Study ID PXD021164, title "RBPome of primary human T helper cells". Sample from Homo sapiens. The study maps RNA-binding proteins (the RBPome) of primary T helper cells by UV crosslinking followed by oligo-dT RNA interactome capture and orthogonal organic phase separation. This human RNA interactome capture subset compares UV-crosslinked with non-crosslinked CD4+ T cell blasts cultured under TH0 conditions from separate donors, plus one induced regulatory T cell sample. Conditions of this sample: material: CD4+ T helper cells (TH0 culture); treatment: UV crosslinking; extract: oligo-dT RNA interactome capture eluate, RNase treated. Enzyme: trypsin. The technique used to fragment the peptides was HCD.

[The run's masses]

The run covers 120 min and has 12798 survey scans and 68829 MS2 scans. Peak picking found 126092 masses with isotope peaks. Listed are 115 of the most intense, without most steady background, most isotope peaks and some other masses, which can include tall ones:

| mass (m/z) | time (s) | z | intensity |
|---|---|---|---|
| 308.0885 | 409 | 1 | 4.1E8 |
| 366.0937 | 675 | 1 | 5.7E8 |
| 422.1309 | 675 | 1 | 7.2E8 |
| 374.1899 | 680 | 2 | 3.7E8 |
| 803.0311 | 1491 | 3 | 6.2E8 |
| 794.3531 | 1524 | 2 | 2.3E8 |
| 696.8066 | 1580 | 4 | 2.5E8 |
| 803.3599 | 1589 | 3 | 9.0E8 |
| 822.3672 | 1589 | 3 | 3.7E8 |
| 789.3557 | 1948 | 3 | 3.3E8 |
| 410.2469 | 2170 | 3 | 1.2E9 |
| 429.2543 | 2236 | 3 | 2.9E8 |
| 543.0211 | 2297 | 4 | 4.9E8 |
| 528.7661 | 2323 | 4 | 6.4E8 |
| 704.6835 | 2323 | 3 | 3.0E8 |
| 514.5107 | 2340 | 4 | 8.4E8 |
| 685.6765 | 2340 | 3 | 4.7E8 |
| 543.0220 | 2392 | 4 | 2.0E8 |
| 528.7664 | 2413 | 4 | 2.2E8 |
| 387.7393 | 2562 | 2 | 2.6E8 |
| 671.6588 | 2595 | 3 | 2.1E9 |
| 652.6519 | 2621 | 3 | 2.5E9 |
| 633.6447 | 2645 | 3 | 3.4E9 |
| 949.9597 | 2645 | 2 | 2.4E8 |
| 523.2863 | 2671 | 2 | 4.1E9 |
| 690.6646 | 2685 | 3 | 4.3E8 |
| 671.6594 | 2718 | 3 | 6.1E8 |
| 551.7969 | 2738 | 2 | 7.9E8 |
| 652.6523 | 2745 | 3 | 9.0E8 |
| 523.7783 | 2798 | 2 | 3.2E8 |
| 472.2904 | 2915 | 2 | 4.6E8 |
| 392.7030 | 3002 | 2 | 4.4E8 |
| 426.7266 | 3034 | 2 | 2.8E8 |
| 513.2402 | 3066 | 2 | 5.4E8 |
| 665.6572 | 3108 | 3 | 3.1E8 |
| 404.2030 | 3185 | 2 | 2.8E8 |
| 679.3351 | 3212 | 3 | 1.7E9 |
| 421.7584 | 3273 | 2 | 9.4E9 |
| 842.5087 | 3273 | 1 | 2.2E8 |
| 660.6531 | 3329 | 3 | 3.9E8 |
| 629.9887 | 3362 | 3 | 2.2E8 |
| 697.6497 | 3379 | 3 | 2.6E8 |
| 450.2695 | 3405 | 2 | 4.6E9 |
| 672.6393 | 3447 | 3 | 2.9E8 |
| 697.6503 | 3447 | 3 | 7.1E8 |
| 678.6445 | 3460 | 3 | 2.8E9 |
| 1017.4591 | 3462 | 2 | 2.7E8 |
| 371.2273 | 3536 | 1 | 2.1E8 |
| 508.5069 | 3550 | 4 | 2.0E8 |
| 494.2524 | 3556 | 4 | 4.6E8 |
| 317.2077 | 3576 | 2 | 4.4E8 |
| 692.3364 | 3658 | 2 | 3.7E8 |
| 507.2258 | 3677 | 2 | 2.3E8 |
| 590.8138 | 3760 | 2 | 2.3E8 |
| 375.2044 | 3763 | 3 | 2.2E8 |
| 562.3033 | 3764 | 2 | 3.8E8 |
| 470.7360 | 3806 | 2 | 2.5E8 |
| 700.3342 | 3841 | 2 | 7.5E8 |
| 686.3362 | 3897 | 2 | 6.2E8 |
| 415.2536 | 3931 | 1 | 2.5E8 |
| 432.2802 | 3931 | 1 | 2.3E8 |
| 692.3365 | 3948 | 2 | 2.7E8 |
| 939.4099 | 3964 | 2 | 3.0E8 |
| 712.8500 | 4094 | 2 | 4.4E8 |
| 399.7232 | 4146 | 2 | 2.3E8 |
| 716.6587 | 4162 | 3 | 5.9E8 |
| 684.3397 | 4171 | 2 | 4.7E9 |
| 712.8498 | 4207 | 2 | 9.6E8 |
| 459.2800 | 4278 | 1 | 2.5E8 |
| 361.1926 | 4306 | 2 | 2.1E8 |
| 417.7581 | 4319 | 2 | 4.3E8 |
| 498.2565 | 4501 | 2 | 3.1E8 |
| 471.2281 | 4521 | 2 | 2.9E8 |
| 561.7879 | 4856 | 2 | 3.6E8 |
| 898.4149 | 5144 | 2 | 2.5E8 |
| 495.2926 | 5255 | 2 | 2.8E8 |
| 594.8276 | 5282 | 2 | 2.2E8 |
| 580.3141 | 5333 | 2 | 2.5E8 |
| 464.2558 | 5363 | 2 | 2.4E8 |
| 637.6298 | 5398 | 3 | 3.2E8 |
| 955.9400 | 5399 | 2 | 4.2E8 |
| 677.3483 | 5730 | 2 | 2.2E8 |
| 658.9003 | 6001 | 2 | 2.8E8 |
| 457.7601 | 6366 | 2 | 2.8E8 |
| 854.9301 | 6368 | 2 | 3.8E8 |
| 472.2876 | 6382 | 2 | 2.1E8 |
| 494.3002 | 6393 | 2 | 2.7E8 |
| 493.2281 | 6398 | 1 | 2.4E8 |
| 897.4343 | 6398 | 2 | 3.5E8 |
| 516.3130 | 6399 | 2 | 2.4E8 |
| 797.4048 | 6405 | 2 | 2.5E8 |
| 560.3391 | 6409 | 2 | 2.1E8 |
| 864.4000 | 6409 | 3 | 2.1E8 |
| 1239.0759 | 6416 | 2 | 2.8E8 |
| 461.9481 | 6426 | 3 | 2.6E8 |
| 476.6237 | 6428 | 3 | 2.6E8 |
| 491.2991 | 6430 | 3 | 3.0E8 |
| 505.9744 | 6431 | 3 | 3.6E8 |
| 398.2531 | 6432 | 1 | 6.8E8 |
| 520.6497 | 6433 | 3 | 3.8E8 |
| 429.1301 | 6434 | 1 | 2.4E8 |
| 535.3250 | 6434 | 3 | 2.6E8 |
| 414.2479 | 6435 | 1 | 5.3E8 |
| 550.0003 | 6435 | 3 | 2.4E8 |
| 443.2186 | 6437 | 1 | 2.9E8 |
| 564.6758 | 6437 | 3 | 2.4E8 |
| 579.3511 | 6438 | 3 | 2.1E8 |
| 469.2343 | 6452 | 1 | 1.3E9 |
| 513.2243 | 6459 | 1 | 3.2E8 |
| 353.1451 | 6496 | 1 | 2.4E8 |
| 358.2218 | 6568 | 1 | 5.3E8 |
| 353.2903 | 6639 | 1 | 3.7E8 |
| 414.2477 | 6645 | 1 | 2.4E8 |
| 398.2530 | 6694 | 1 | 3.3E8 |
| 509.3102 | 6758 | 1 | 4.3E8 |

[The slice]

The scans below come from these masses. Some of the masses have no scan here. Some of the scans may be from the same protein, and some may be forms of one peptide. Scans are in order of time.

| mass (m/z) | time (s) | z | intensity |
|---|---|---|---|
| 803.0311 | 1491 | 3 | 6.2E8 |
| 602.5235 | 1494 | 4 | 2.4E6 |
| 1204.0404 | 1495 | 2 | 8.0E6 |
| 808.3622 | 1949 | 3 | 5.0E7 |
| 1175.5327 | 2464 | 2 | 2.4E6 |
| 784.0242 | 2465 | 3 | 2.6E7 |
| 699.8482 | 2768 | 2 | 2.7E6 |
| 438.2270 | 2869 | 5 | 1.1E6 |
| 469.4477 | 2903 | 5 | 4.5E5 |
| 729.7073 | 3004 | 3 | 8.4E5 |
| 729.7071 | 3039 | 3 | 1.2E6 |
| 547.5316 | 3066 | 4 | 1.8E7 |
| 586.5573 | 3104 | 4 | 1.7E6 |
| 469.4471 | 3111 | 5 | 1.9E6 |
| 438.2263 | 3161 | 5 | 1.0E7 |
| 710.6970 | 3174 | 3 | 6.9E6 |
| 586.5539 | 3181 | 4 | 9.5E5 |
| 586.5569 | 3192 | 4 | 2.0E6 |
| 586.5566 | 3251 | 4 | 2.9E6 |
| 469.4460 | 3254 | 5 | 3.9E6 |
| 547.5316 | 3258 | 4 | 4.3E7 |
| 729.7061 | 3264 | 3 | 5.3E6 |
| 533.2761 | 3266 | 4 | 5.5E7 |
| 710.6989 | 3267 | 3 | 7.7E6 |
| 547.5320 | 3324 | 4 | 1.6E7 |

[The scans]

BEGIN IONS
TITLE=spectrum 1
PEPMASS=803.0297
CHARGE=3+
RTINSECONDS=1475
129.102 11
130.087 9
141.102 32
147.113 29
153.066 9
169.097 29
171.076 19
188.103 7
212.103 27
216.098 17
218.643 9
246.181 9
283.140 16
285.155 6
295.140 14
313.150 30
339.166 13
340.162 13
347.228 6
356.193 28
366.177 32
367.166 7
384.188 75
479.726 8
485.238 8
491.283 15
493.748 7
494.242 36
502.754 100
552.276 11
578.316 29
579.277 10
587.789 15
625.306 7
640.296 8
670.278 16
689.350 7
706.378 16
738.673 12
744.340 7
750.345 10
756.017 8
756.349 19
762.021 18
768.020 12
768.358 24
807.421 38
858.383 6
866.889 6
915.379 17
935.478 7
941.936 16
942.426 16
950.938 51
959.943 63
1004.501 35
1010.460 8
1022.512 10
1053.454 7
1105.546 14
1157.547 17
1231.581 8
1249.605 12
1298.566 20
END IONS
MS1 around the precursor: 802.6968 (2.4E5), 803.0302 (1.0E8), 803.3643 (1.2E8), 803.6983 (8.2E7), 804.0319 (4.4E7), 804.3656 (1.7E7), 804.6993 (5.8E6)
Top candidate: no confident match

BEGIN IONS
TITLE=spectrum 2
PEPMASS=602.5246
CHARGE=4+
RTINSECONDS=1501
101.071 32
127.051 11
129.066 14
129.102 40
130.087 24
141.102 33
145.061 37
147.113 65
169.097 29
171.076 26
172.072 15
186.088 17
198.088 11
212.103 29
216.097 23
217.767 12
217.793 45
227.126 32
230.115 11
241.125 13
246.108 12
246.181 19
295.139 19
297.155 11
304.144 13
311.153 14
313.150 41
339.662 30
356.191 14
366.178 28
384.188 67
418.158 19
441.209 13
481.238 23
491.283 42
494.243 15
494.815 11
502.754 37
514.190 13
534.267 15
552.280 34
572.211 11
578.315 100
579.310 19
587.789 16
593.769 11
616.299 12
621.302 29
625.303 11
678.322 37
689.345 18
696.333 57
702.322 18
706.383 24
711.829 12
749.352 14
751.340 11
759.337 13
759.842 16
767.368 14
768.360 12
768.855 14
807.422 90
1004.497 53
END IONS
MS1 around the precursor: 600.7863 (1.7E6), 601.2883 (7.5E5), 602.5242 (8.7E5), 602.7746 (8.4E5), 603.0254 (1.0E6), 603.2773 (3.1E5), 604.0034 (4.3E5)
Top candidate: unassigned

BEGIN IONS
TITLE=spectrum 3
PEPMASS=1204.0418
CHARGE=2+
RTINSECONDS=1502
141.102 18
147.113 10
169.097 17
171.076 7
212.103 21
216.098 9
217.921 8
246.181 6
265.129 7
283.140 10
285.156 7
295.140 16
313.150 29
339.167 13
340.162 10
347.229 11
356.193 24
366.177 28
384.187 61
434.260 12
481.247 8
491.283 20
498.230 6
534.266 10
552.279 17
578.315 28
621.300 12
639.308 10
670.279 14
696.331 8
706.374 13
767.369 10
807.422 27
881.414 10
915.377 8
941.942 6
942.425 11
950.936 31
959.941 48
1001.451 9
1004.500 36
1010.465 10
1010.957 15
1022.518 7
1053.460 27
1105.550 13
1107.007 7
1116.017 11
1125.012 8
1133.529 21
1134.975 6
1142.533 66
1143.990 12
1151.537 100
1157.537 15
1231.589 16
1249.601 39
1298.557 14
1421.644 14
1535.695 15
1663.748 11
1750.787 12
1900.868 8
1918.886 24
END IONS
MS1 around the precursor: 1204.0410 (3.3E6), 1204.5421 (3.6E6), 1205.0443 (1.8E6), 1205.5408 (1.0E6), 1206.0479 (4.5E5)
Top candidate: no confident match

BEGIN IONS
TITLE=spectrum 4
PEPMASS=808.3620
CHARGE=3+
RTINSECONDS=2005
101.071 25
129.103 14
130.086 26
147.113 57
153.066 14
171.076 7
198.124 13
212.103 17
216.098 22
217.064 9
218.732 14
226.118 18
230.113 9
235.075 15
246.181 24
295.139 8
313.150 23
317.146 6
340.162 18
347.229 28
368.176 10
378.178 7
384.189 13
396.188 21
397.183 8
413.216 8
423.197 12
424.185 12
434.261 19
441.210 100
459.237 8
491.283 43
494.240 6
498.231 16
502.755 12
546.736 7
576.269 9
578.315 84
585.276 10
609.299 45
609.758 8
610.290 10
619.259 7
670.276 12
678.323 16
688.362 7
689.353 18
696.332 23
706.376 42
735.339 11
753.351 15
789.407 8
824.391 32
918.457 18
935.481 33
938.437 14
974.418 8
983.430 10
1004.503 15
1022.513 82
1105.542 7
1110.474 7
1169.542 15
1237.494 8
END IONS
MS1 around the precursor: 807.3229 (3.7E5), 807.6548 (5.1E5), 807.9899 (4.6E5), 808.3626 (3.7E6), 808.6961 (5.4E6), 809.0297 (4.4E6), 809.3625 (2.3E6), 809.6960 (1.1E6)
Top candidate: (+57.02)-APNTPASGANGDGSM(+15.99)SQTQSGSTVK
Est. probability: 0.75
From: Protease 1 (P15636, Achromobacter lyticus), a common contaminant, if the peptide is right
Peak annotations: 147.113 is y1+, 246.181 is y2+, 347.229 is y3+, 434.261 is y4+, 491.283 is y5+, 578.315 is y6+, 706.376 is y7+, 935.481 is y9+, 1022.513 is y10+, 1169.542 is y11+, 585.276 is y11++, 226.118 is b2+, 340.162 is b3+, 441.210 is b4+, 609.299 is b6+, 696.332 is b7+, 753.351 is b8+, 824.391 is b9+, 938.437 is b10+, 1110.474 is b12+, 129.103 is y1-H2O+, 130.086 is y1-NH3+, 688.362 is y7-H2O+, 689.353 is y7-NH3+, 789.407 is y8-H2O+, 918.457 is y9-NH3+, 459.237 is y9-H2O++, 1004.503 is y10-H2O+, 502.755 is y10-H2O++, 1105.542 is y11-CH4SO+, 576.269 is y11-H2O++, 983.430 is y21-NH3++, 423.197 is b4-H2O+, 424.185 is b4-NH3+, 678.323 is b7-H2O+, 735.339 is b8-H2O+, 101.071 is a1+, 198.124 is a2+, 413.216 is a4+, 212.103 is internal PN, 216.098 is internal NT, 217.064 is internal SM(+15.99)-H2O, 230.113 is internal QT, 235.075 is internal SM(+15.99), 295.139 is internal PNT-H2O, 313.150 is internal PNT, 317.146 is internal SQT, 384.189 is internal NTPA, 498.231 is internal PASGAN

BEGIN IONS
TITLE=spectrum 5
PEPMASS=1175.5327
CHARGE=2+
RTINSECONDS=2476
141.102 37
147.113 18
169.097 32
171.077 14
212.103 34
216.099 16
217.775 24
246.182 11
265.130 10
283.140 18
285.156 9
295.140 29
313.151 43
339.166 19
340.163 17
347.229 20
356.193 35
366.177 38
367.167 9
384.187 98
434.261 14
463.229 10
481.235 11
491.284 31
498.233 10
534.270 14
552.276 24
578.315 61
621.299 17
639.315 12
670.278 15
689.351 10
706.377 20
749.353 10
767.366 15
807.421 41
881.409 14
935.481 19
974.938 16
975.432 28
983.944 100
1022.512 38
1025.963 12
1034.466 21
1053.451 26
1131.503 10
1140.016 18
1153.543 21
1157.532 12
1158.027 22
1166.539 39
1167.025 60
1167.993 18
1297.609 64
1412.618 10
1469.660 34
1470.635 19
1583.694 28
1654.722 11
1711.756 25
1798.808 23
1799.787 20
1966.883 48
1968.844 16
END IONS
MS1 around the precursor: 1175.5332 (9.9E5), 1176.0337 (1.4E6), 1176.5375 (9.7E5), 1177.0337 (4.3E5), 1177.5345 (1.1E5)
Top candidate: APNTPASGANGDGSMSQTQSGSTVK
Est. probability: 0.99
From: Protease 1 (P15636, Achromobacter lyticus), a common contaminant
Peak annotations: 147.113 is y1+, 246.182 is y2+, 347.229 is y3+, 434.261 is y4+, 491.284 is y5+, 578.315 is y6+, 706.377 is y7+, 807.421 is y8+, 935.481 is y9+, 1022.512 is y10+, 1153.543 is y11+, 1297.609 is y13+, 1412.618 is y14+, 1469.660 is y15+, 1583.694 is y16+, 1654.722 is y17+, 1711.756 is y18+, 1798.808 is y19+, 1966.883 is y21+, 983.944 is y21++, 1034.466 is y22++, 1140.016 is y24++, 169.097 is b2+, 283.140 is b3+, 384.187 is b4+, 481.235 is b5+, 552.276 is b6+, 639.315 is b7+, 767.366 is b9+, 881.409 is b10+, 1053.451 is b12+, 689.351 is y7-NH3+, 974.938 is y21-H2O++, 975.432 is y21-NH3++, 1025.963 is y22-NH3++, 1131.503 is y24-NH3++, 265.130 is b3-H2O+, 366.177 is b4-H2O+, 463.229 is b5-H2O+, 534.270 is b6-H2O+, 621.299 is b7-H2O+, 749.353 is b9-H2O+, 141.102 is a2+, 356.193 is a4+, 1166.539 is p-H2O++, 1167.025 is p-NH3++, 212.103 is internal PN, 216.099 is internal NT, 295.140 is internal PNT-H2O, 313.151 is internal PNT, 498.233 is internal PASGAN

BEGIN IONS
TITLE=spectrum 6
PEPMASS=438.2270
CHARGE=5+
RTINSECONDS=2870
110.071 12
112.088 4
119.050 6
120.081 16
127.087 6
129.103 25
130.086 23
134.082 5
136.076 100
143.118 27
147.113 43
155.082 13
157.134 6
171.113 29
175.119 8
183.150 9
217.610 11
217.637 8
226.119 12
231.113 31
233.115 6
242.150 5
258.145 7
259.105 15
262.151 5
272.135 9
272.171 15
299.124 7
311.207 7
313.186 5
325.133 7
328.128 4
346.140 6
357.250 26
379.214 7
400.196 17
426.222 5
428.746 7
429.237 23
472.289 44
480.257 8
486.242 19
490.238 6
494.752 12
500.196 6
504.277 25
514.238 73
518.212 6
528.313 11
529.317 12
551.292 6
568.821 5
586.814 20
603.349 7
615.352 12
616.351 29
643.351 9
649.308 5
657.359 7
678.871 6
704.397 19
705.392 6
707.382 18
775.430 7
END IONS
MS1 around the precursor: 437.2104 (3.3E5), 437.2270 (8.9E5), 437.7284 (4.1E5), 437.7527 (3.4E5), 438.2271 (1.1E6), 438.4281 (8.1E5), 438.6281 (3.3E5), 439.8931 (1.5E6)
Top candidate: RDQNYPGAIAIHH(+57.02)PNVAEK
Est. probability: 0.80
Runners-up: RDQNYPGAIAIH(+57.02)HPNVAEK - 0.10
From: Protease 1 (P15636, Achromobacter lyticus), a common contaminant
Peak annotations, assuming the first: 147.113 is y1+, 657.359 is y6+, 426.222 is y7++, 494.752 is y8++, 551.292 is y9++, 586.814 is y10++, 643.351 is y11++, 429.237 is y11+++, 678.871 is y12++, 707.382 is y13++, 504.277 is y14+++, 272.135 is b2+, 400.196 is b3+, 514.238 is b4+, 129.103 is y1-H2O+, 130.086 is y1-NH3+, 258.145 is y2-H2O+, 486.242 is y8-NH3++, 127.087 is internal PG-CO, 143.118 is internal VA-CO, 155.082 is internal PG, 171.113 is internal VA, 226.119 is internal PGA, 242.150 is internal GAI, 313.186 is internal GAIA, 110.071 is imm H, 112.088 is imm R-NH3, 136.076 is imm Y

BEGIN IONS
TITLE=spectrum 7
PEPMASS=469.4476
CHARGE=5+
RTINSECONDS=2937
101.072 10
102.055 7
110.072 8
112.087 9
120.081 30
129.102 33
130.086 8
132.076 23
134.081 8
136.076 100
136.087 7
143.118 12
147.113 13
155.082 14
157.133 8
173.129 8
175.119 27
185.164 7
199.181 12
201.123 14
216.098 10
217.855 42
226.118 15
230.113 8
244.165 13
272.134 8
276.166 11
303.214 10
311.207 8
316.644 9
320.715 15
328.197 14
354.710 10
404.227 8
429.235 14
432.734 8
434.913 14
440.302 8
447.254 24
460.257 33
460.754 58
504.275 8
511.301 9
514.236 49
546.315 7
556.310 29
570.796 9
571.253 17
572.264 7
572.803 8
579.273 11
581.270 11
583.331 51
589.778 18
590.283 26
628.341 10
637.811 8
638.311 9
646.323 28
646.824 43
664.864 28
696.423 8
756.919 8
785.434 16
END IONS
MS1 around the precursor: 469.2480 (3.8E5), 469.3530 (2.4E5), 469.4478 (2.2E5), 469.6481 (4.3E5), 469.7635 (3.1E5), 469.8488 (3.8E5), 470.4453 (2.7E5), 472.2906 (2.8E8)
Top candidate: RDQNYPGAIAIHH(+57.02)PNVAEKR
Est. probability: 0.50
Runners-up: RDQNYPGAIAIHHPNVAE(+57.02)KR - 0.15; RDQNYPGAIAIH(+57.02)HPNVAEKR - 0.05
From: Protease 1 (P15636, Achromobacter lyticus), a common contaminant, if the peptide is right
Peak annotations, assuming the first: 175.119 is y1+, 303.214 is y2+, 504.275 is y8++, 572.803 is y9++, 664.864 is y11++, 756.919 is y13++, 785.434 is y14++, 556.310 is y15+++, 272.134 is b2+, 514.236 is b4+, 226.118 is internal PGA, 101.072 is imm Q, 102.055 is imm E, 110.072 is imm H, 112.087 is imm R-NH3, 136.076 is imm Y

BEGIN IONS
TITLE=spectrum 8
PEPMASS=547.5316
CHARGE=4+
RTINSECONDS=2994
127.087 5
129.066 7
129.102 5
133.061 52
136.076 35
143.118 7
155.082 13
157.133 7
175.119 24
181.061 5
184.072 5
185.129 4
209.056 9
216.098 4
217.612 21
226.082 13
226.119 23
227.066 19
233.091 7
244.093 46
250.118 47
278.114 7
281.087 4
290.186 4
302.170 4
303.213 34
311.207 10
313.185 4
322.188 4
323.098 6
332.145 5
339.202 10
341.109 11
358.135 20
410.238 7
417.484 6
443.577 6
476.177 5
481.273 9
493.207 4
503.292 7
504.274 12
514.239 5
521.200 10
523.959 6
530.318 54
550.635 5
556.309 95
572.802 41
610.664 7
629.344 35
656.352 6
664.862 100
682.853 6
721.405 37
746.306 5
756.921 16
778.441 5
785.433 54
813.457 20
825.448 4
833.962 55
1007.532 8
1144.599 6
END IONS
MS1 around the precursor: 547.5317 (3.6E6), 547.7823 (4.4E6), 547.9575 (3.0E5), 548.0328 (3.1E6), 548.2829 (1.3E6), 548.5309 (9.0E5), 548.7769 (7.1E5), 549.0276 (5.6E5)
Top candidate: DQNYPGAIAIHH(+57.02)PNVAEKR
Est. probability: 0.90
From: Protease 1 (P15636, Achromobacter lyticus), a common contaminant
Peak annotations: 175.119 is y1+, 303.213 is y2+, 503.292 is y4+, 813.457 is y7+, 1007.532 is y8+, 504.274 is y8++, 1144.599 is y9+, 572.802 is y9++, 629.344 is y10++, 664.862 is y11++, 443.577 is y11+++, 721.405 is y12++, 481.273 is y12+++, 756.921 is y13++, 785.433 is y14++, 523.959 is y14+++, 833.962 is y15++, 556.309 is y15+++, 610.664 is y16+++, 244.093 is b2+, 358.135 is b3+, 521.200 is b4+, 746.306 is b7+, 656.352 is y11-NH3++, 825.448 is y15-NH3++, 226.082 is b2-H2O+, 227.066 is b2-NH3+, 341.109 is b3-NH3+, 216.098 is a2+, 493.207 is a4+, 127.087 is internal PG-CO, 129.066 is internal GA, 155.082 is internal PG, 157.133 is internal AI-CO, 185.129 is internal AI, 226.119 is internal PGA, 250.118 is internal NY-CO, 278.114 is internal NY, 313.185 is internal GAIA, 322.188 is internal AIH, 332.145 is internal HH(+57.02), 339.202 is internal PGAI, 410.238 is internal PGAIA, 136.076 is imm Y

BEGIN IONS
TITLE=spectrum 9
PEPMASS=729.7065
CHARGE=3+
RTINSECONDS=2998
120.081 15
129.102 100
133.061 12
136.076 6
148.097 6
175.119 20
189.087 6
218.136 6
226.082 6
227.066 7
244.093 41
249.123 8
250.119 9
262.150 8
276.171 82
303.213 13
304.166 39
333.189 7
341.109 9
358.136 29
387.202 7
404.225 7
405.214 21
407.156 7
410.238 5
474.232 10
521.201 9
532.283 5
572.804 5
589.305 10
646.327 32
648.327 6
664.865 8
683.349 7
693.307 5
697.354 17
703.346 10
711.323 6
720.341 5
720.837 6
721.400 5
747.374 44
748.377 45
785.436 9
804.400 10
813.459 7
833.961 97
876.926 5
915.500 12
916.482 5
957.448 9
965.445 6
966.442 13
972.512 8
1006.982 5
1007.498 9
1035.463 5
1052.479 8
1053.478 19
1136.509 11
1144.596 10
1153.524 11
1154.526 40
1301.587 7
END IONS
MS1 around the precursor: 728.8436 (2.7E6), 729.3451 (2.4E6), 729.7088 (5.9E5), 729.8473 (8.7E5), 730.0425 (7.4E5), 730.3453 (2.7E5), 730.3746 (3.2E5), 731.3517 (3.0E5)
Top candidate: DQNYPGAIAIH(+57.02)HPNVAEKR
Est. probability: 0.35
Runners-up: DQNYPGAIAIHH(+57.02)PNVAEKR - 0.35
From: Protease 1 (P15636, Achromobacter lyticus), a common contaminant, if the peptide is right
Peak annotations, assuming the first: 175.119 is y1+, 303.213 is y2+, 813.459 is y7+, 1144.596 is y9+, 572.804 is y9++, 664.865 is y11++, 721.400 is y12++, 785.436 is y14++, 833.961 is y15++, 915.500 is y16++, 972.512 is y17++, 244.093 is b2+, 358.136 is b3+, 521.201 is b4+, 226.082 is b2-H2O+, 227.066 is b2-NH3+, 341.109 is b3-NH3+, 410.238 is internal PGAIA, 136.076 is imm Y

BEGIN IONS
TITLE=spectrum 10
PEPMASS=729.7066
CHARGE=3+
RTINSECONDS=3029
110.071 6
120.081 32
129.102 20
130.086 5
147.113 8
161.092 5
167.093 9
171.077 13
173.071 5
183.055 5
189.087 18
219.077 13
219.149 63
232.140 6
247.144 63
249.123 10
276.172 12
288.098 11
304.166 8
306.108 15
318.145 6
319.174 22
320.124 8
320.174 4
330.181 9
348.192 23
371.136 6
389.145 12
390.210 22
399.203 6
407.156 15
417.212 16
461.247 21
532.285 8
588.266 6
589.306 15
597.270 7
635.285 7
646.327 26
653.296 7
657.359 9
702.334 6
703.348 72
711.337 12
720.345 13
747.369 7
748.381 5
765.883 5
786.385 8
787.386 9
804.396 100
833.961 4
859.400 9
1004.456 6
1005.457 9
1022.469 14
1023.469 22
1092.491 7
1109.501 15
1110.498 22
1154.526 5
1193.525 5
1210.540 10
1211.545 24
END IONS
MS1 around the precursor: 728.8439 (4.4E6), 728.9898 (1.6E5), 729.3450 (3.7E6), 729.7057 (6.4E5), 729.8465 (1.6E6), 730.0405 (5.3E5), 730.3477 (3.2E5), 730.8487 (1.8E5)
Top candidate: unknown

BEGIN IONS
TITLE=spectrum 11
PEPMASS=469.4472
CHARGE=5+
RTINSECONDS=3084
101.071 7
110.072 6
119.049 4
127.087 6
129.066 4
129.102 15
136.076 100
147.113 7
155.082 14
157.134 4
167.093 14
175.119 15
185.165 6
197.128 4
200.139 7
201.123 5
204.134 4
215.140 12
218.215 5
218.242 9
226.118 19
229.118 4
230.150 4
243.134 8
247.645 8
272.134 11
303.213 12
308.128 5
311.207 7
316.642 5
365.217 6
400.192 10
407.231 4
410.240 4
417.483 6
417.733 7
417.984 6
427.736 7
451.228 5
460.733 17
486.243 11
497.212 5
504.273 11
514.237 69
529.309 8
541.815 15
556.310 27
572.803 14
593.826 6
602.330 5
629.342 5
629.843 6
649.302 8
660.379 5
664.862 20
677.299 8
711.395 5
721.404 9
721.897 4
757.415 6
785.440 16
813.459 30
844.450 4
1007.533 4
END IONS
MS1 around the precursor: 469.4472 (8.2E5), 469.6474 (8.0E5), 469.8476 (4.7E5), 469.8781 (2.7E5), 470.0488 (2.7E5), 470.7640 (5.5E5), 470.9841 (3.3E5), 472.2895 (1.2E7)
Relative to scan 8, the neutral mass is about 156.10 Da heavier. Shared peaks include scan 8's y8+, y8++, y9++, y10++, y11++, y12++, y14++ and y15+++. Shifted by that mass: that scan's b2+ to 400.192 (b3+ here), b3+ to 514.237 (b4+ here), b4+ to 677.299 (b5+ here).
Top candidate: RDQNYPGAIAIHH(+57.02)PNVAEKR
Est. probability: 0.85
From: Protease 1 (P15636, Achromobacter lyticus), a common contaminant
Peak annotations: 175.119 is y1+, 303.213 is y2+, 813.459 is y7+, 407.231 is y7++, 1007.533 is y8+, 504.273 is y8++, 572.803 is y9++, 629.342 is y10++, 664.862 is y11++, 721.404 is y12++, 785.440 is y14++, 556.310 is y15+++, 272.134 is b2+, 400.192 is b3+, 514.237 is b4+, 677.299 is b5+, 497.212 is b4-NH3+, 486.243 is a4+, 649.302 is a5+, 127.087 is internal PG-CO, 129.066 is internal GA, 155.082 is internal PG, 226.118 is internal PGA, 410.240 is internal PGAIA, 101.071 is imm Q, 110.072 is imm H, 136.076 is imm Y, 629.843 is y10++ M+1

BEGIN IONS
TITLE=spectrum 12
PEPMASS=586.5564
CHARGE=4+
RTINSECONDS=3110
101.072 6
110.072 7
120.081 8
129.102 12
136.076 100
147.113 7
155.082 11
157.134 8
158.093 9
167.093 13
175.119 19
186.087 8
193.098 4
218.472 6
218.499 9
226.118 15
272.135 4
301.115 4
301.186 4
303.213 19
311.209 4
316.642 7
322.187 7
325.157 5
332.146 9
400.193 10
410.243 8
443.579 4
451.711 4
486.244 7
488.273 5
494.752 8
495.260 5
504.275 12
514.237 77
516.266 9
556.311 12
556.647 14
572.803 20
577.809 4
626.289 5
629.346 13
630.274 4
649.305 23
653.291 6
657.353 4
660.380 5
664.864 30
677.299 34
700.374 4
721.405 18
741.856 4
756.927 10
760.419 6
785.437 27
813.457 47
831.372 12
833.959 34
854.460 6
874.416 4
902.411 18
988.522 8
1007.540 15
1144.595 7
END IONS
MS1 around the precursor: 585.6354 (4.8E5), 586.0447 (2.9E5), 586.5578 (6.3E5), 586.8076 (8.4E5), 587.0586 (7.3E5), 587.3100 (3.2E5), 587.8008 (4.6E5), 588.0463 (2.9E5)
The same neutral mass as scan 11, at another charge and at about the same time. Recurring here: scan 11's y8+, y8++, y9++, y10++, y11++, y12++, y14++ and y15+++.
Top candidate: RDQNYPGAIAIHH(+57.02)PNVAEKR
Est. probability: 0.90
From: Protease 1 (P15636, Achromobacter lyticus), a common contaminant
Peak annotations: 175.119 is y1+, 303.213 is y2+, 813.457 is y7+, 1007.540 is y8+, 504.275 is y8++, 1144.595 is y9+, 572.803 is y9++, 629.346 is y10++, 664.864 is y11++, 443.579 is y11+++, 721.405 is y12++, 756.927 is y13++, 785.437 is y14++, 833.959 is y15++, 556.311 is y15+++, 272.135 is b2+, 400.193 is b3+, 514.237 is b4+, 677.299 is b5+, 831.372 is b7+, 902.411 is b8+, 451.711 is b8++, 158.093 is y1-NH3+, 486.244 is a4+, 649.305 is a5+, 874.416 is a8+, 155.082 is internal PG, 226.118 is internal PGA, 322.187 is internal AIH, 332.146 is internal HH(+57.02), 410.243 is internal PGAIA, 516.266 is internal AIHH(+57.02), 101.072 is imm Q, 110.072 is imm H, 136.076 is imm Y, 556.647 is y15+++ M+1

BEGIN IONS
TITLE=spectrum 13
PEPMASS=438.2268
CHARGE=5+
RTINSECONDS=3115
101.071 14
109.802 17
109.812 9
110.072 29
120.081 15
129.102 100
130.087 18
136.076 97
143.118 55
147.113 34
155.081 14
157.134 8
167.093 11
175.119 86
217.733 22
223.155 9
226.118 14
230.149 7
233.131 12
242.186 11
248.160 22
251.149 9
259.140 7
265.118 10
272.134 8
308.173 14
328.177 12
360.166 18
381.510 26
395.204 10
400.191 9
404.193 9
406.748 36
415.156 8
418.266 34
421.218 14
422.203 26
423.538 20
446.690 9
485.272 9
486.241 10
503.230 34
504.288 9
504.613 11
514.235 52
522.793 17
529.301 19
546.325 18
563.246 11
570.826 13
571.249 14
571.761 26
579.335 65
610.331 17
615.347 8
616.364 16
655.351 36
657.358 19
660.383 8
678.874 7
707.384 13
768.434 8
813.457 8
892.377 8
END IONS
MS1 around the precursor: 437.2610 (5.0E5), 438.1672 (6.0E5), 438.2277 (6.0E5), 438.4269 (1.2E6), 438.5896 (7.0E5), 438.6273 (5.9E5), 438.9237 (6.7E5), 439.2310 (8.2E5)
Top candidate: RDQNYPGAIAIH(+57.02)HPNVAEK
Est. probability: 0.20
Runners-up: RDQNYPGAIAIHH(+57.02)PNVAEK - 0.20
From: Protease 1 (P15636, Achromobacter lyticus), a common contaminant, if the peptide is right
Peak annotations, assuming the first: 147.113 is y1+, 657.358 is y6+, 678.874 is y12++, 707.384 is y13++, 272.134 is b2+, 400.191 is b3+, 514.235 is b4+, 129.102 is y1-H2O+, 130.087 is y1-NH3+, 486.241 is y8-NH3++, 226.118 is internal PGA, 101.071 is imm Q, 110.072 is imm H, 136.076 is imm Y

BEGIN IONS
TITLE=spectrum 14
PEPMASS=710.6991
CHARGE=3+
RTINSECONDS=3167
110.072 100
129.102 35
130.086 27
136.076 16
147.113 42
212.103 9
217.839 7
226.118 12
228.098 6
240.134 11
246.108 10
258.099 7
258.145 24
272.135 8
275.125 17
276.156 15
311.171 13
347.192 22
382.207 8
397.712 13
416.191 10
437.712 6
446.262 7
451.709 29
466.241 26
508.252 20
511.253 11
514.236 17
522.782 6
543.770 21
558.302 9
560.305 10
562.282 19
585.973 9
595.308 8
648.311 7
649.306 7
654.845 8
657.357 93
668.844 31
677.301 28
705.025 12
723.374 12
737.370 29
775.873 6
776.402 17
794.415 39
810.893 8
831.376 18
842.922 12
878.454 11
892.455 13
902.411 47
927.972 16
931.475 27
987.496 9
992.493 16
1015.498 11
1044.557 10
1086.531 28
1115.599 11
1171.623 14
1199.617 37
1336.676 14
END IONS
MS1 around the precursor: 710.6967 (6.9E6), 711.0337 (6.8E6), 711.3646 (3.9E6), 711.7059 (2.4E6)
Relative to scan 12, this peptide measures about 213.12 Da lighter. The peaks in common include scan 12's b2+, b4+, b5+, b7+, b8+ and b8++. Shifted by that mass, divided by the ion's charge: that scan's y8+ to 794.415 (y7+ here), y8++ to 397.712 (y7++ here), y9+ to 931.475 (y8+ here), y9++ to 466.241 (y8++ here), y10++ to 522.782 (y9++ here).
Top candidate: RDQNYPGAIAIHHPNVAEK
Est. probability: 0.99
From: Protease 1 (P15636, Achromobacter lyticus), a common contaminant
Peak annotations: 147.113 is y1+, 276.156 is y2+, 347.192 is y3+, 446.262 is y4+, 560.305 is y5+, 657.357 is y6+, 794.415 is y7+, 397.712 is y7++, 931.475 is y8+, 466.241 is y8++, 1044.557 is y9+, 522.782 is y9++, 1115.599 is y10+, 558.302 is y10++, 987.496 is y18++, 272.135 is b2+, 514.236 is b4+, 677.301 is b5+, 831.376 is b7+, 416.191 is b7++, 902.411 is b8+, 451.709 is b8++, 1015.498 is b9+, 508.252 is b9++, 1086.531 is b10+, 543.770 is b10++, 1199.617 is b11+, 1336.676 is b12+, 668.844 is b12++, 737.370 is b13++, 842.922 is b15++, 892.455 is b16++, 927.972 is b17++, 992.493 is b18++, 129.102 is y1-H2O+, 130.086 is y1-NH3+, 258.145 is y2-H2O+, 776.402 is y7-H2O+, 649.306 is a5+, 1171.623 is a11+, 705.025 is p-NH3+++, 212.103 is internal PN, 226.118 is internal PGA, 275.125 is internal HH, 311.171 is internal PNV, 382.207 is internal PNVA, 511.253 is internal PNVAE, 110.072 is imm H, 136.076 is imm Y

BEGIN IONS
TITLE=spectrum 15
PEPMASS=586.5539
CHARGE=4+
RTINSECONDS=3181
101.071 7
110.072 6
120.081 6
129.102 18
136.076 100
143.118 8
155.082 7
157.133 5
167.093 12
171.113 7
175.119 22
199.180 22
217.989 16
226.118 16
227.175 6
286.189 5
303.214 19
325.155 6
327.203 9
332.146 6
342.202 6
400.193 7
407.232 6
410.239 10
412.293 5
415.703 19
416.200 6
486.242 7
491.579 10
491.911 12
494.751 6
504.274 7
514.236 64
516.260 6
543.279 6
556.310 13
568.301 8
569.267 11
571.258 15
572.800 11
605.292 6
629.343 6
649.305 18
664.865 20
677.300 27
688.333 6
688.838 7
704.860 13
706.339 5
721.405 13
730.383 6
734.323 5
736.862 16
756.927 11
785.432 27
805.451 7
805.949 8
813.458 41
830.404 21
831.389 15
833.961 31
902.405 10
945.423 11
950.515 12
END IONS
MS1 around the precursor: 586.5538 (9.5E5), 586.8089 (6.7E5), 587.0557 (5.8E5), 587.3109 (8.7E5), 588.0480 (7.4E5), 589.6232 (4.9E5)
Top candidate: RDQNYPGAIAIH(+57.02)HPNVAEKR
Est. probability: 0.25
Runners-up: RDQNYPGAIAIHH(+57.02)PNVAEKR - 0.10
From: Protease 1 (P15636, Achromobacter lyticus), a common contaminant, if the peptide is right
Peak annotations, assuming the first: 175.119 is y1+, 303.214 is y2+, 813.458 is y7+, 407.232 is y7++, 950.515 is y8+, 572.800 is y9++, 629.343 is y10++, 664.865 is y11++, 721.405 is y12++, 756.927 is y13++, 785.432 is y14++, 833.961 is y15++, 556.310 is y15+++, 400.193 is b3+, 514.236 is b4+, 677.300 is b5+, 902.405 is b8+, 543.279 is b14+++, 286.189 is y2-NH3+, 688.838 is b12-NH3++, 486.242 is a4+, 649.305 is a5+, 143.118 is internal VA-CO, 155.082 is internal PG, 171.113 is internal VA, 226.118 is internal PGA, 332.146 is internal H(+57.02)H, 410.239 is internal PGAIA, 101.071 is imm Q, 110.072 is imm H, 136.076 is imm Y

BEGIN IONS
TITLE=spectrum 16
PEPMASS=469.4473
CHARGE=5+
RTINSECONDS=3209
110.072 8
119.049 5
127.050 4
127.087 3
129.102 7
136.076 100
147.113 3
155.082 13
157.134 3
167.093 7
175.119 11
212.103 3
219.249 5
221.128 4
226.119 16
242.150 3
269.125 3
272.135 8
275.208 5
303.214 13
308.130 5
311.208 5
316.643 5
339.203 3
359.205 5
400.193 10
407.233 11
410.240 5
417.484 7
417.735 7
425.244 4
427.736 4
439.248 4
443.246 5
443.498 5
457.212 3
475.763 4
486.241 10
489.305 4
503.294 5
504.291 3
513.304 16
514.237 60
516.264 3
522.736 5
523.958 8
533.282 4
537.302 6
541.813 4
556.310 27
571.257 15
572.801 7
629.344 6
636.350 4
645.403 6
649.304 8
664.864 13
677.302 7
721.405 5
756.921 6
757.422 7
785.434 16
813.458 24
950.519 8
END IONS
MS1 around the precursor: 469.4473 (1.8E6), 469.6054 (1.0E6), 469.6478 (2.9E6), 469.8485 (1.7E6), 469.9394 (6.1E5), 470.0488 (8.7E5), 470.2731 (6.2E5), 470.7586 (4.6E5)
Same precursor as scan 11, but 2 min later. A modification may sit on another residue here, which would move the fragments between the two sites. The peaks in common include scan 11's y7+, y7++, y9++, y10++, y11++, y12++, y14++ and y15+++.
Top candidate: RDQNYPGAIAIH(+57.02)HPNVAEKR
Est. probability: 0.90
From: Protease 1 (P15636, Achromobacter lyticus), a common contaminant
Peak annotations: 175.119 is y1+, 303.214 is y2+, 503.294 is y4+, 813.458 is y7+, 407.233 is y7++, 950.519 is y8+, 475.763 is y8++, 572.801 is y9++, 629.344 is y10++, 664.864 is y11++, 721.405 is y12++, 756.921 is y13++, 785.434 is y14++, 523.958 is y14+++, 556.310 is y15+++, 272.135 is b2+, 400.193 is b3+, 514.237 is b4+, 677.302 is b5+, 486.241 is a4+, 649.304 is a5+, 127.087 is internal PG-CO, 155.082 is internal PG, 212.103 is internal PN, 226.119 is internal PGA, 242.150 is internal GAI, 339.203 is internal PGAI, 410.240 is internal PGAIA, 516.264 is internal AIH(+57.02)H, 110.072 is imm H, 136.076 is imm Y, 757.422 is y13++ M+1

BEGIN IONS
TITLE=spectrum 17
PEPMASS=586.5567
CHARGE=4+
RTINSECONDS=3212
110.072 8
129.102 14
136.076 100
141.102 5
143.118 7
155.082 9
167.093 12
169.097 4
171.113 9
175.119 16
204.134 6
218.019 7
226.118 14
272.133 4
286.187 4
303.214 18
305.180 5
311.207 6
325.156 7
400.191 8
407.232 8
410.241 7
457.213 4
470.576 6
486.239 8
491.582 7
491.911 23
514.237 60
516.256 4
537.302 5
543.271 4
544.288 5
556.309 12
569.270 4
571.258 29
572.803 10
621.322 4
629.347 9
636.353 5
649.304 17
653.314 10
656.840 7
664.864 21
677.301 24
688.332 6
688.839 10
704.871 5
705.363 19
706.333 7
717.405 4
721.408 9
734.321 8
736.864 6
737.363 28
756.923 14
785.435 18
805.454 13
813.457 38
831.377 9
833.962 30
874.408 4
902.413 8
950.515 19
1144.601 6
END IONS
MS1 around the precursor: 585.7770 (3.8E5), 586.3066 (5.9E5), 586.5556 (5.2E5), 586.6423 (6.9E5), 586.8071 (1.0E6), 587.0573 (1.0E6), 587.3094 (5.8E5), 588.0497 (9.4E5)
Same precursor as scan 12, but 2 min later. A modification may sit on another residue here, which would move the fragments between the two sites. Shared peaks include scan 12's y9++, y10++, y11++, y12++, y13++, y14++, y15++ and y15+++.
Top candidate: RDQNYPGAIAIH(+57.02)HPNVAEKR
Est. probability: 0.85
From: Protease 1 (P15636, Achromobacter lyticus), a common contaminant
Peak annotations: 175.119 is y1+, 303.214 is y2+, 813.457 is y7+, 407.232 is y7++, 950.515 is y8+, 1144.601 is y9+, 572.803 is y9++, 629.347 is y10++, 664.864 is y11++, 721.408 is y12++, 756.923 is y13++, 785.435 is y14++, 833.962 is y15++, 556.309 is y15+++, 272.133 is b2+, 400.191 is b3+, 514.237 is b4+, 677.301 is b5+, 831.377 is b7+, 902.413 is b8+, 543.271 is b14+++, 286.187 is y2-NH3+, 688.839 is b12-NH3++, 486.239 is a4+, 649.304 is a5+, 143.118 is internal VA-CO, 155.082 is internal PG, 171.113 is internal VA, 226.118 is internal PGA, 410.241 is internal PGAIA, 110.072 is imm H, 136.076 is imm Y

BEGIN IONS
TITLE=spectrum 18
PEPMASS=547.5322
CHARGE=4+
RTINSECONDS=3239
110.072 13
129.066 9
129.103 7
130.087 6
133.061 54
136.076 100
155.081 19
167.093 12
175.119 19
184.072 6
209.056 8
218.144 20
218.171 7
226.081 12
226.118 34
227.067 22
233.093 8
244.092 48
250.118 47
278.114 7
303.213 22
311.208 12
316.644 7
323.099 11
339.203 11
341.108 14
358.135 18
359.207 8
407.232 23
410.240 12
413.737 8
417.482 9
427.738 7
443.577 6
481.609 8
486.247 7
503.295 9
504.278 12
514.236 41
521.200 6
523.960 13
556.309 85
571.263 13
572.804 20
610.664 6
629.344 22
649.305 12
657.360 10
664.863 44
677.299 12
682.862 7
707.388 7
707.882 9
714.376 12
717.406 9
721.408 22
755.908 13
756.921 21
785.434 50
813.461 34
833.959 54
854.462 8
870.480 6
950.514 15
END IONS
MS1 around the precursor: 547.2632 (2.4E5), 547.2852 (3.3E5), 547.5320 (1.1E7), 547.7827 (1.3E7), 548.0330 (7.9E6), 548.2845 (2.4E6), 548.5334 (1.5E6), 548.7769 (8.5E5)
Top candidate: DQNYPGAIAIH(+57.02)HPNVAEKR
Est. probability: 0.45
Runners-up: DQNYPGAIAIHH(+57.02)PNVAEKR - 0.25
From: Protease 1 (P15636, Achromobacter lyticus), a common contaminant, if the peptide is right
Peak annotations, assuming the first: 175.119 is y1+, 303.213 is y2+, 503.295 is y4+, 813.461 is y7+, 407.232 is y7++, 950.514 is y8+, 572.804 is y9++, 629.344 is y10++, 664.863 is y11++, 443.577 is y11+++, 721.408 is y12++, 756.921 is y13++, 785.434 is y14++, 523.960 is y14+++, 833.959 is y15++, 556.309 is y15+++, 610.664 is y16+++, 244.092 is b2+, 358.135 is b3+, 521.200 is b4+, 226.081 is b2-H2O+, 227.067 is b2-NH3+, 341.108 is b3-NH3+, 129.066 is internal GA, 155.081 is internal PG, 226.118 is internal PGA, 250.118 is internal NY-CO, 278.114 is internal NY, 339.203 is internal PGAI, 410.240 is internal PGAIA, 110.072 is imm H, 136.076 is imm Y

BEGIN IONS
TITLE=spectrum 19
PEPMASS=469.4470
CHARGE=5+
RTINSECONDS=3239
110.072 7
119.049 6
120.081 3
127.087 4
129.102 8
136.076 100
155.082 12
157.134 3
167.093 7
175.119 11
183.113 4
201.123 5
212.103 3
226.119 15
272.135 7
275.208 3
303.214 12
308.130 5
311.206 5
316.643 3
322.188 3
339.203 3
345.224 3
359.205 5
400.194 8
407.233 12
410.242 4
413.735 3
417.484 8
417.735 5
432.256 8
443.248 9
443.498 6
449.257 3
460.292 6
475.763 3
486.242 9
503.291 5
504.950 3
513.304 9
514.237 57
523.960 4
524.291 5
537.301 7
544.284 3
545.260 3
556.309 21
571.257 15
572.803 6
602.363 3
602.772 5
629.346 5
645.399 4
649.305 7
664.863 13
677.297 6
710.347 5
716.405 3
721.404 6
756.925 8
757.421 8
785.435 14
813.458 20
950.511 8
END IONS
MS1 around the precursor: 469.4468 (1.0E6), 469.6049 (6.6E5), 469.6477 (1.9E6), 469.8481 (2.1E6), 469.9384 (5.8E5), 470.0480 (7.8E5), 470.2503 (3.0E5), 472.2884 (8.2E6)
The same neutral mass as scan 17, in a different charge state and at about the same time. Shared peaks include that scan's y8+, y9++, y10++, y11++, y12++, y13++, y14++ and y15+++.
Top candidate: RDQNYPGAIAIH(+57.02)HPNVAEKR
Est. probability: 0.75
From: Protease 1 (P15636, Achromobacter lyticus), a common contaminant, if the peptide is right
Peak annotations: 175.119 is y1+, 303.214 is y2+, 432.256 is y3+, 503.291 is y4+, 602.363 is y5+, 716.405 is y6+, 813.458 is y7+, 407.233 is y7++, 950.511 is y8+, 475.763 is y8++, 572.803 is y9++, 629.346 is y10++, 664.863 is y11++, 721.404 is y12++, 756.925 is y13++, 504.950 is y13+++, 785.435 is y14++, 523.960 is y14+++, 556.309 is y15+++, 272.135 is b2+, 400.194 is b3+, 514.237 is b4+, 677.297 is b5+, 486.242 is a4+, 649.305 is a5+, 127.087 is internal PG-CO, 155.082 is internal PG, 212.103 is internal PN, 226.119 is internal PGA, 339.203 is internal PGAI, 410.242 is internal PGAIA, 110.072 is imm H, 136.076 is imm Y, 524.291 is y14+++ M+1, 757.421 is y13++ M+1

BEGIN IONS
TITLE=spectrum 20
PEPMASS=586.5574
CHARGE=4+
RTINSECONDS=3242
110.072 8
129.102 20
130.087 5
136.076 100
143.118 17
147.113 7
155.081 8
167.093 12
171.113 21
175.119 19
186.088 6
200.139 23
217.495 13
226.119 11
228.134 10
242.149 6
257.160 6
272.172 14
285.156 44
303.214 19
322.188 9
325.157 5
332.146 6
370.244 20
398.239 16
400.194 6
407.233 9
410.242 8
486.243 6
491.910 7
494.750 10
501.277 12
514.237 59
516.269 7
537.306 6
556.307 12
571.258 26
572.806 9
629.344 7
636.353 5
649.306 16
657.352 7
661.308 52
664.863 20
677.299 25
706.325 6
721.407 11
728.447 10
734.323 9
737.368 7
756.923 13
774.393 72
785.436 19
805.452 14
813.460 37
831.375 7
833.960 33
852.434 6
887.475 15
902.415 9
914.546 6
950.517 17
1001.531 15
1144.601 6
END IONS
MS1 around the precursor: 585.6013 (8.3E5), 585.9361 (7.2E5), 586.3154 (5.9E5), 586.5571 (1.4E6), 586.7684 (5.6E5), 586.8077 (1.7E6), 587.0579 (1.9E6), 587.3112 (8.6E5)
Same neutral mass as scan 16, at another charge. Recurring here: scan 16's y8+, y9++, y10++, y11++, y12++, y13++, y14++ and y15+++.
Top candidate: RDQNYPGAIAIH(+57.02)HPNVAEKR
Est. probability: 0.85
From: Protease 1 (P15636, Achromobacter lyticus), a common contaminant
Peak annotations: 175.119 is y1+, 303.214 is y2+, 813.460 is y7+, 407.233 is y7++, 950.517 is y8+, 1144.601 is y9+, 572.806 is y9++, 629.344 is y10++, 664.863 is y11++, 721.407 is y12++, 756.923 is y13++, 785.436 is y14++, 833.960 is y15++, 556.307 is y15+++, 400.194 is b3+, 514.237 is b4+, 677.299 is b5+, 831.375 is b7+, 902.415 is b8+, 486.243 is a4+, 649.306 is a5+, 143.118 is internal VA-CO, 155.081 is internal PG, 171.113 is internal VA, 226.119 is internal PGA, 242.149 is internal GAI, 285.156 is internal NVA, 332.146 is internal H(+57.02)H, 410.242 is internal PGAIA, 516.269 is internal AIH(+57.02)H, 110.072 is imm H, 136.076 is imm Y

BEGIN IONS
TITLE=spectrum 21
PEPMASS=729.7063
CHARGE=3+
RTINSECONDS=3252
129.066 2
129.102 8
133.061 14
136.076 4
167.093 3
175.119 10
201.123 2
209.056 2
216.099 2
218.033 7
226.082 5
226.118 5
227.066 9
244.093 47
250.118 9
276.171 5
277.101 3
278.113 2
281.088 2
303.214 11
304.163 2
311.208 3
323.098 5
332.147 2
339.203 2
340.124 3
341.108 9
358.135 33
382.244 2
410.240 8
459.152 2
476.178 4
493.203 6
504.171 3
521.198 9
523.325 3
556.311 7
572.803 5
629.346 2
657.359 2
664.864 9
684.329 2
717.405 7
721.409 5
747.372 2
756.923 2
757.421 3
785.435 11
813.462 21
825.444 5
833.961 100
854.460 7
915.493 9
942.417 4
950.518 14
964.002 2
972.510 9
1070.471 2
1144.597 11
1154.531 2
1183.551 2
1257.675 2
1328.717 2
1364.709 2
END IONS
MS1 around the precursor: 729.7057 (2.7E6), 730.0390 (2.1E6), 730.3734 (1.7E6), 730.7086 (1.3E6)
Same neutral mass as scan 8, at another charge, but 4 min later. A modification may sit on another residue here, which would move the fragments between the two sites. Shared peaks include scan 8's y9+, y9++, y10++, y11++, y12++, y13++, y14++ and y15++.
Top candidate: DQNYPGAIAIH(+57.02)HPNVAEKR
Est. probability: 0.75
From: Protease 1 (P15636, Achromobacter lyticus), a common contaminant, if the peptide is right
Peak annotations: 175.119 is y1+, 303.214 is y2+, 813.462 is y7+, 950.518 is y8+, 1144.597 is y9+, 572.803 is y9++, 1257.675 is y10+, 629.346 is y10++, 1328.717 is y11+, 664.864 is y11++, 721.409 is y12++, 756.923 is y13++, 785.435 is y14++, 833.961 is y15++, 915.493 is y16++, 972.510 is y17++, 244.093 is b2+, 358.135 is b3+, 521.198 is b4+, 825.444 is y15-NH3++, 964.002 is y17-NH3++, 226.082 is b2-H2O+, 227.066 is b2-NH3+, 340.124 is b3-H2O+, 341.108 is b3-NH3+, 504.171 is b4-NH3+, 216.099 is a2+, 493.203 is a4+, 129.066 is internal GA, 226.118 is internal PGA, 250.118 is internal NY-CO, 278.113 is internal NY, 332.147 is internal H(+57.02)H, 339.203 is internal PGAI, 410.240 is internal PGAIA, 523.325 is internal PGAIAI, 136.076 is imm Y, 757.421 is y13++ M+1

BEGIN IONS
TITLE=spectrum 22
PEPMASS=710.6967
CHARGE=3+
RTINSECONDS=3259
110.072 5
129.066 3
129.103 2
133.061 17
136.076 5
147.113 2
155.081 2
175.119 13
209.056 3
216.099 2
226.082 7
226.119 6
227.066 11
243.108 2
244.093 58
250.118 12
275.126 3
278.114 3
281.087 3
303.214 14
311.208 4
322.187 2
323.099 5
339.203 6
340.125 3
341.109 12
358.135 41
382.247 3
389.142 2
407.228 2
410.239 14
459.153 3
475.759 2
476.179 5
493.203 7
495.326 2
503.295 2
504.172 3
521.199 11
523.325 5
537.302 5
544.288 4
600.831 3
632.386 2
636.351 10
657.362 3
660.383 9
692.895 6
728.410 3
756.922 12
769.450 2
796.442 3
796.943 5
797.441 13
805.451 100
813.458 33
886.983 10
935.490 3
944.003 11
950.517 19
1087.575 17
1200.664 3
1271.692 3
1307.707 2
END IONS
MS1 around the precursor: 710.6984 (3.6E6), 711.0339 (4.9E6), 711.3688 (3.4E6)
Compared with scan 8, the neutral mass is about 57.03 Da lighter. Recurring here: scan 8's b2+, b3+, b4+, y1+, y2+, y4+ and y7+. Moved by the same mass, divided by the ion's charge: that scan's y8+ to 950.517, y8++ to 475.759, y9+ to 1087.575, y9++ to 544.288, y10++ to 600.831.
Top candidate: DQNYPGAIAIHHPNVAEKR
Est. probability: 0.99
From: Protease 1 (P15636, Achromobacter lyticus), a common contaminant
Peak annotations: 175.119 is y1+, 303.214 is y2+, 503.295 is y4+, 813.458 is y7+, 407.228 is y7++, 950.517 is y8+, 475.759 is y8++, 1087.575 is y9+, 544.288 is y9++, 1200.664 is y10+, 600.831 is y10++, 1271.692 is y11+, 636.351 is y11++, 692.895 is y12++, 728.410 is y13++, 756.922 is y14++, 805.451 is y15++, 886.983 is y16++, 944.003 is y17++, 244.093 is b2+, 358.135 is b3+, 521.199 is b4+, 796.943 is y15-NH3++, 935.490 is y17-NH3++, 226.082 is b2-H2O+, 227.066 is b2-NH3+, 340.125 is b3-H2O+, 341.109 is b3-NH3+, 504.172 is b4-NH3+, 216.099 is a2+, 493.203 is a4+, 129.066 is internal GA, 155.081 is internal PG, 226.119 is internal PGA, 243.108 is internal QN, 250.118 is internal NY-CO, 275.126 is internal HH, 278.114 is internal NY, 322.187 is internal AIH, 339.203 is internal PGAI, 410.239 is internal PGAIA, 523.325 is internal PGAIAI, 110.072 is imm H, 136.076 is imm Y

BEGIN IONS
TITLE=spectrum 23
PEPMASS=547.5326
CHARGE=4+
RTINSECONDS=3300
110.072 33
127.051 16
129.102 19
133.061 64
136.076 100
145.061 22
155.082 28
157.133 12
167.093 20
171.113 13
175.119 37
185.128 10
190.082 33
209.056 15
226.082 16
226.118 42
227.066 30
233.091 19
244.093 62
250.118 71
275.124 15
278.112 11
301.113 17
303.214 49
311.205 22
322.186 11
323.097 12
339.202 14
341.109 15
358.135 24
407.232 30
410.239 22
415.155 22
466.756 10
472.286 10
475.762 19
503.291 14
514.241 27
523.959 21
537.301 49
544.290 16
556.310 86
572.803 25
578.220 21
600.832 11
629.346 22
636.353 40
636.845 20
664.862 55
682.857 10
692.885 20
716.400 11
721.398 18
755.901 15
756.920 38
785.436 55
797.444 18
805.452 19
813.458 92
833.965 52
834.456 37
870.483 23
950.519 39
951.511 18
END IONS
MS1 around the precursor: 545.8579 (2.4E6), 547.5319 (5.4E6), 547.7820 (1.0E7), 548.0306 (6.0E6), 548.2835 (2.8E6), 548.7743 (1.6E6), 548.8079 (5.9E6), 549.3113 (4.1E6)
The same precursor as scan 8, but 5 min later. A modification may sit on another residue here, which would move the fragments between the two sites. The peaks in common include scan 8's y10++, y11++, y12++, y13++, y14++, y14+++, y15++ and y15+++.
Top candidate: DQNYPGAIAIH(+57.02)HPNVAEKR
Est. probability: 0.70
From: Protease 1 (P15636, Achromobacter lyticus), a common contaminant, if the peptide is right
Peak annotations: 175.119 is y1+, 303.214 is y2+, 503.291 is y4+, 716.400 is y6+, 813.458 is y7+, 407.232 is y7++, 950.519 is y8+, 475.762 is y8++, 572.803 is y9++, 629.346 is y10++, 664.862 is y11++, 721.398 is y12++, 756.920 is y13++, 785.436 is y14++, 523.959 is y14+++, 833.965 is y15++, 556.310 is y15+++, 244.093 is b2+, 358.135 is b3+, 466.756 is y8-H2O++, 226.082 is b2-H2O+, 227.066 is b2-NH3+, 341.109 is b3-NH3+, 155.082 is internal PG, 157.133 is internal AI-CO, 171.113 is internal VA, 185.128 is internal AI, 226.118 is internal PGA, 250.118 is internal NY-CO, 278.112 is internal NY, 339.202 is internal PGAI, 410.239 is internal PGAIA, 110.072 is imm H, 136.076 is imm Y

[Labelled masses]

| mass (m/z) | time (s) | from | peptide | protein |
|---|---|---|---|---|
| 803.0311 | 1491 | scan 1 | no label | - |
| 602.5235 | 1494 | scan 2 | no label | - |
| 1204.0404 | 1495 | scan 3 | no label | - |
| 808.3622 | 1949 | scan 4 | (+57.02)-APNTPASGANGDGSM(+15.99)SQTQSGSTVK (uncertain) | Protease 1 (P15636) of Achromobacter lyticus, a contaminant, if the peptide is right |
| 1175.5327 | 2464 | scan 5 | APNTPASGANGDGSMSQTQSGSTVK | Protease 1 (P15636) of Achromobacter lyticus, a contaminant |
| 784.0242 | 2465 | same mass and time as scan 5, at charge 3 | APNTPASGANGDGSMSQTQSGSTVK | Protease 1 (P15636) of Achromobacter lyticus, a contaminant |
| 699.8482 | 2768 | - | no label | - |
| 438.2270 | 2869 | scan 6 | RDQNYPGAIAIHH(+57.02)PNVAEK (site uncertain) | Protease 1 (P15636) of Achromobacter lyticus, a contaminant |
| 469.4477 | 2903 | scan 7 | RDQNYPGAIAIHH(+57.02)PNVAEKR (uncertain) | Protease 1 (P15636) of Achromobacter lyticus, a contaminant, if the peptide is right |
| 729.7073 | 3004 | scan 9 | DQNYPGAIAIH(+57.02)HPNVAEKR (only a guess) | Protease 1 (P15636) of Achromobacter lyticus, a contaminant, if the peptide is right |
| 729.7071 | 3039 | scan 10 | no label | - |
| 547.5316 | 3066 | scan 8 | DQNYPGAIAIHH(+57.02)PNVAEKR | Protease 1 (P15636) of Achromobacter lyticus, a contaminant |
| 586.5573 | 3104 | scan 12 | RDQNYPGAIAIHH(+57.02)PNVAEKR | Protease 1 (P15636) of Achromobacter lyticus, a contaminant |
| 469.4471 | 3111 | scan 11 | RDQNYPGAIAIHH(+57.02)PNVAEKR | Protease 1 (P15636) of Achromobacter lyticus, a contaminant |
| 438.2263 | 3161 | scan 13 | RDQNYPGAIAIH(+57.02)HPNVAEK (only a guess) | Protease 1 (P15636) of Achromobacter lyticus, a contaminant, if the peptide is right |
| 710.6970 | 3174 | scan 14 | RDQNYPGAIAIHHPNVAEK | Protease 1 (P15636) of Achromobacter lyticus, a contaminant |
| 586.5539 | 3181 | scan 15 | RDQNYPGAIAIH(+57.02)HPNVAEKR (only a guess) | Protease 1 (P15636) of Achromobacter lyticus, a contaminant, if the peptide is right |
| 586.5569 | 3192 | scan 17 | RDQNYPGAIAIH(+57.02)HPNVAEKR | Protease 1 (P15636) of Achromobacter lyticus, a contaminant |
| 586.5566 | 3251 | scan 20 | RDQNYPGAIAIH(+57.02)HPNVAEKR | Protease 1 (P15636) of Achromobacter lyticus, a contaminant |
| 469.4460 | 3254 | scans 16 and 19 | RDQNYPGAIAIH(+57.02)HPNVAEKR | Protease 1 (P15636) of Achromobacter lyticus, a contaminant |
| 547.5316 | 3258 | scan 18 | DQNYPGAIAIH(+57.02)HPNVAEKR (only a guess) | Protease 1 (P15636) of Achromobacter lyticus, a contaminant, if the peptide is right |
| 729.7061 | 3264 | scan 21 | DQNYPGAIAIH(+57.02)HPNVAEKR (uncertain) | Protease 1 (P15636) of Achromobacter lyticus, a contaminant, if the peptide is right |
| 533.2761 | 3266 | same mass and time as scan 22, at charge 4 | DQNYPGAIAIHHPNVAEKR | Protease 1 (P15636) of Achromobacter lyticus, a contaminant |
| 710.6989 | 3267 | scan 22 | DQNYPGAIAIHHPNVAEKR | Protease 1 (P15636) of Achromobacter lyticus, a contaminant |
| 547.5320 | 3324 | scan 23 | DQNYPGAIAIH(+57.02)HPNVAEKR (uncertain) | Protease 1 (P15636) of Achromobacter lyticus, a contaminant, if the peptide is right |

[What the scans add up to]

- Scans 5, 6, 8, 11, 12, 14, 16, 17, 20 and 22: 4 peptides of Protease 1 (P15636, Achromobacter lyticus), a common contaminant. These scans cover residues 287-311 and 342-361 of its 653 residues. Scans 4, 7, 9, 13, 15, 18, 19, 21 and 23 may belong here too.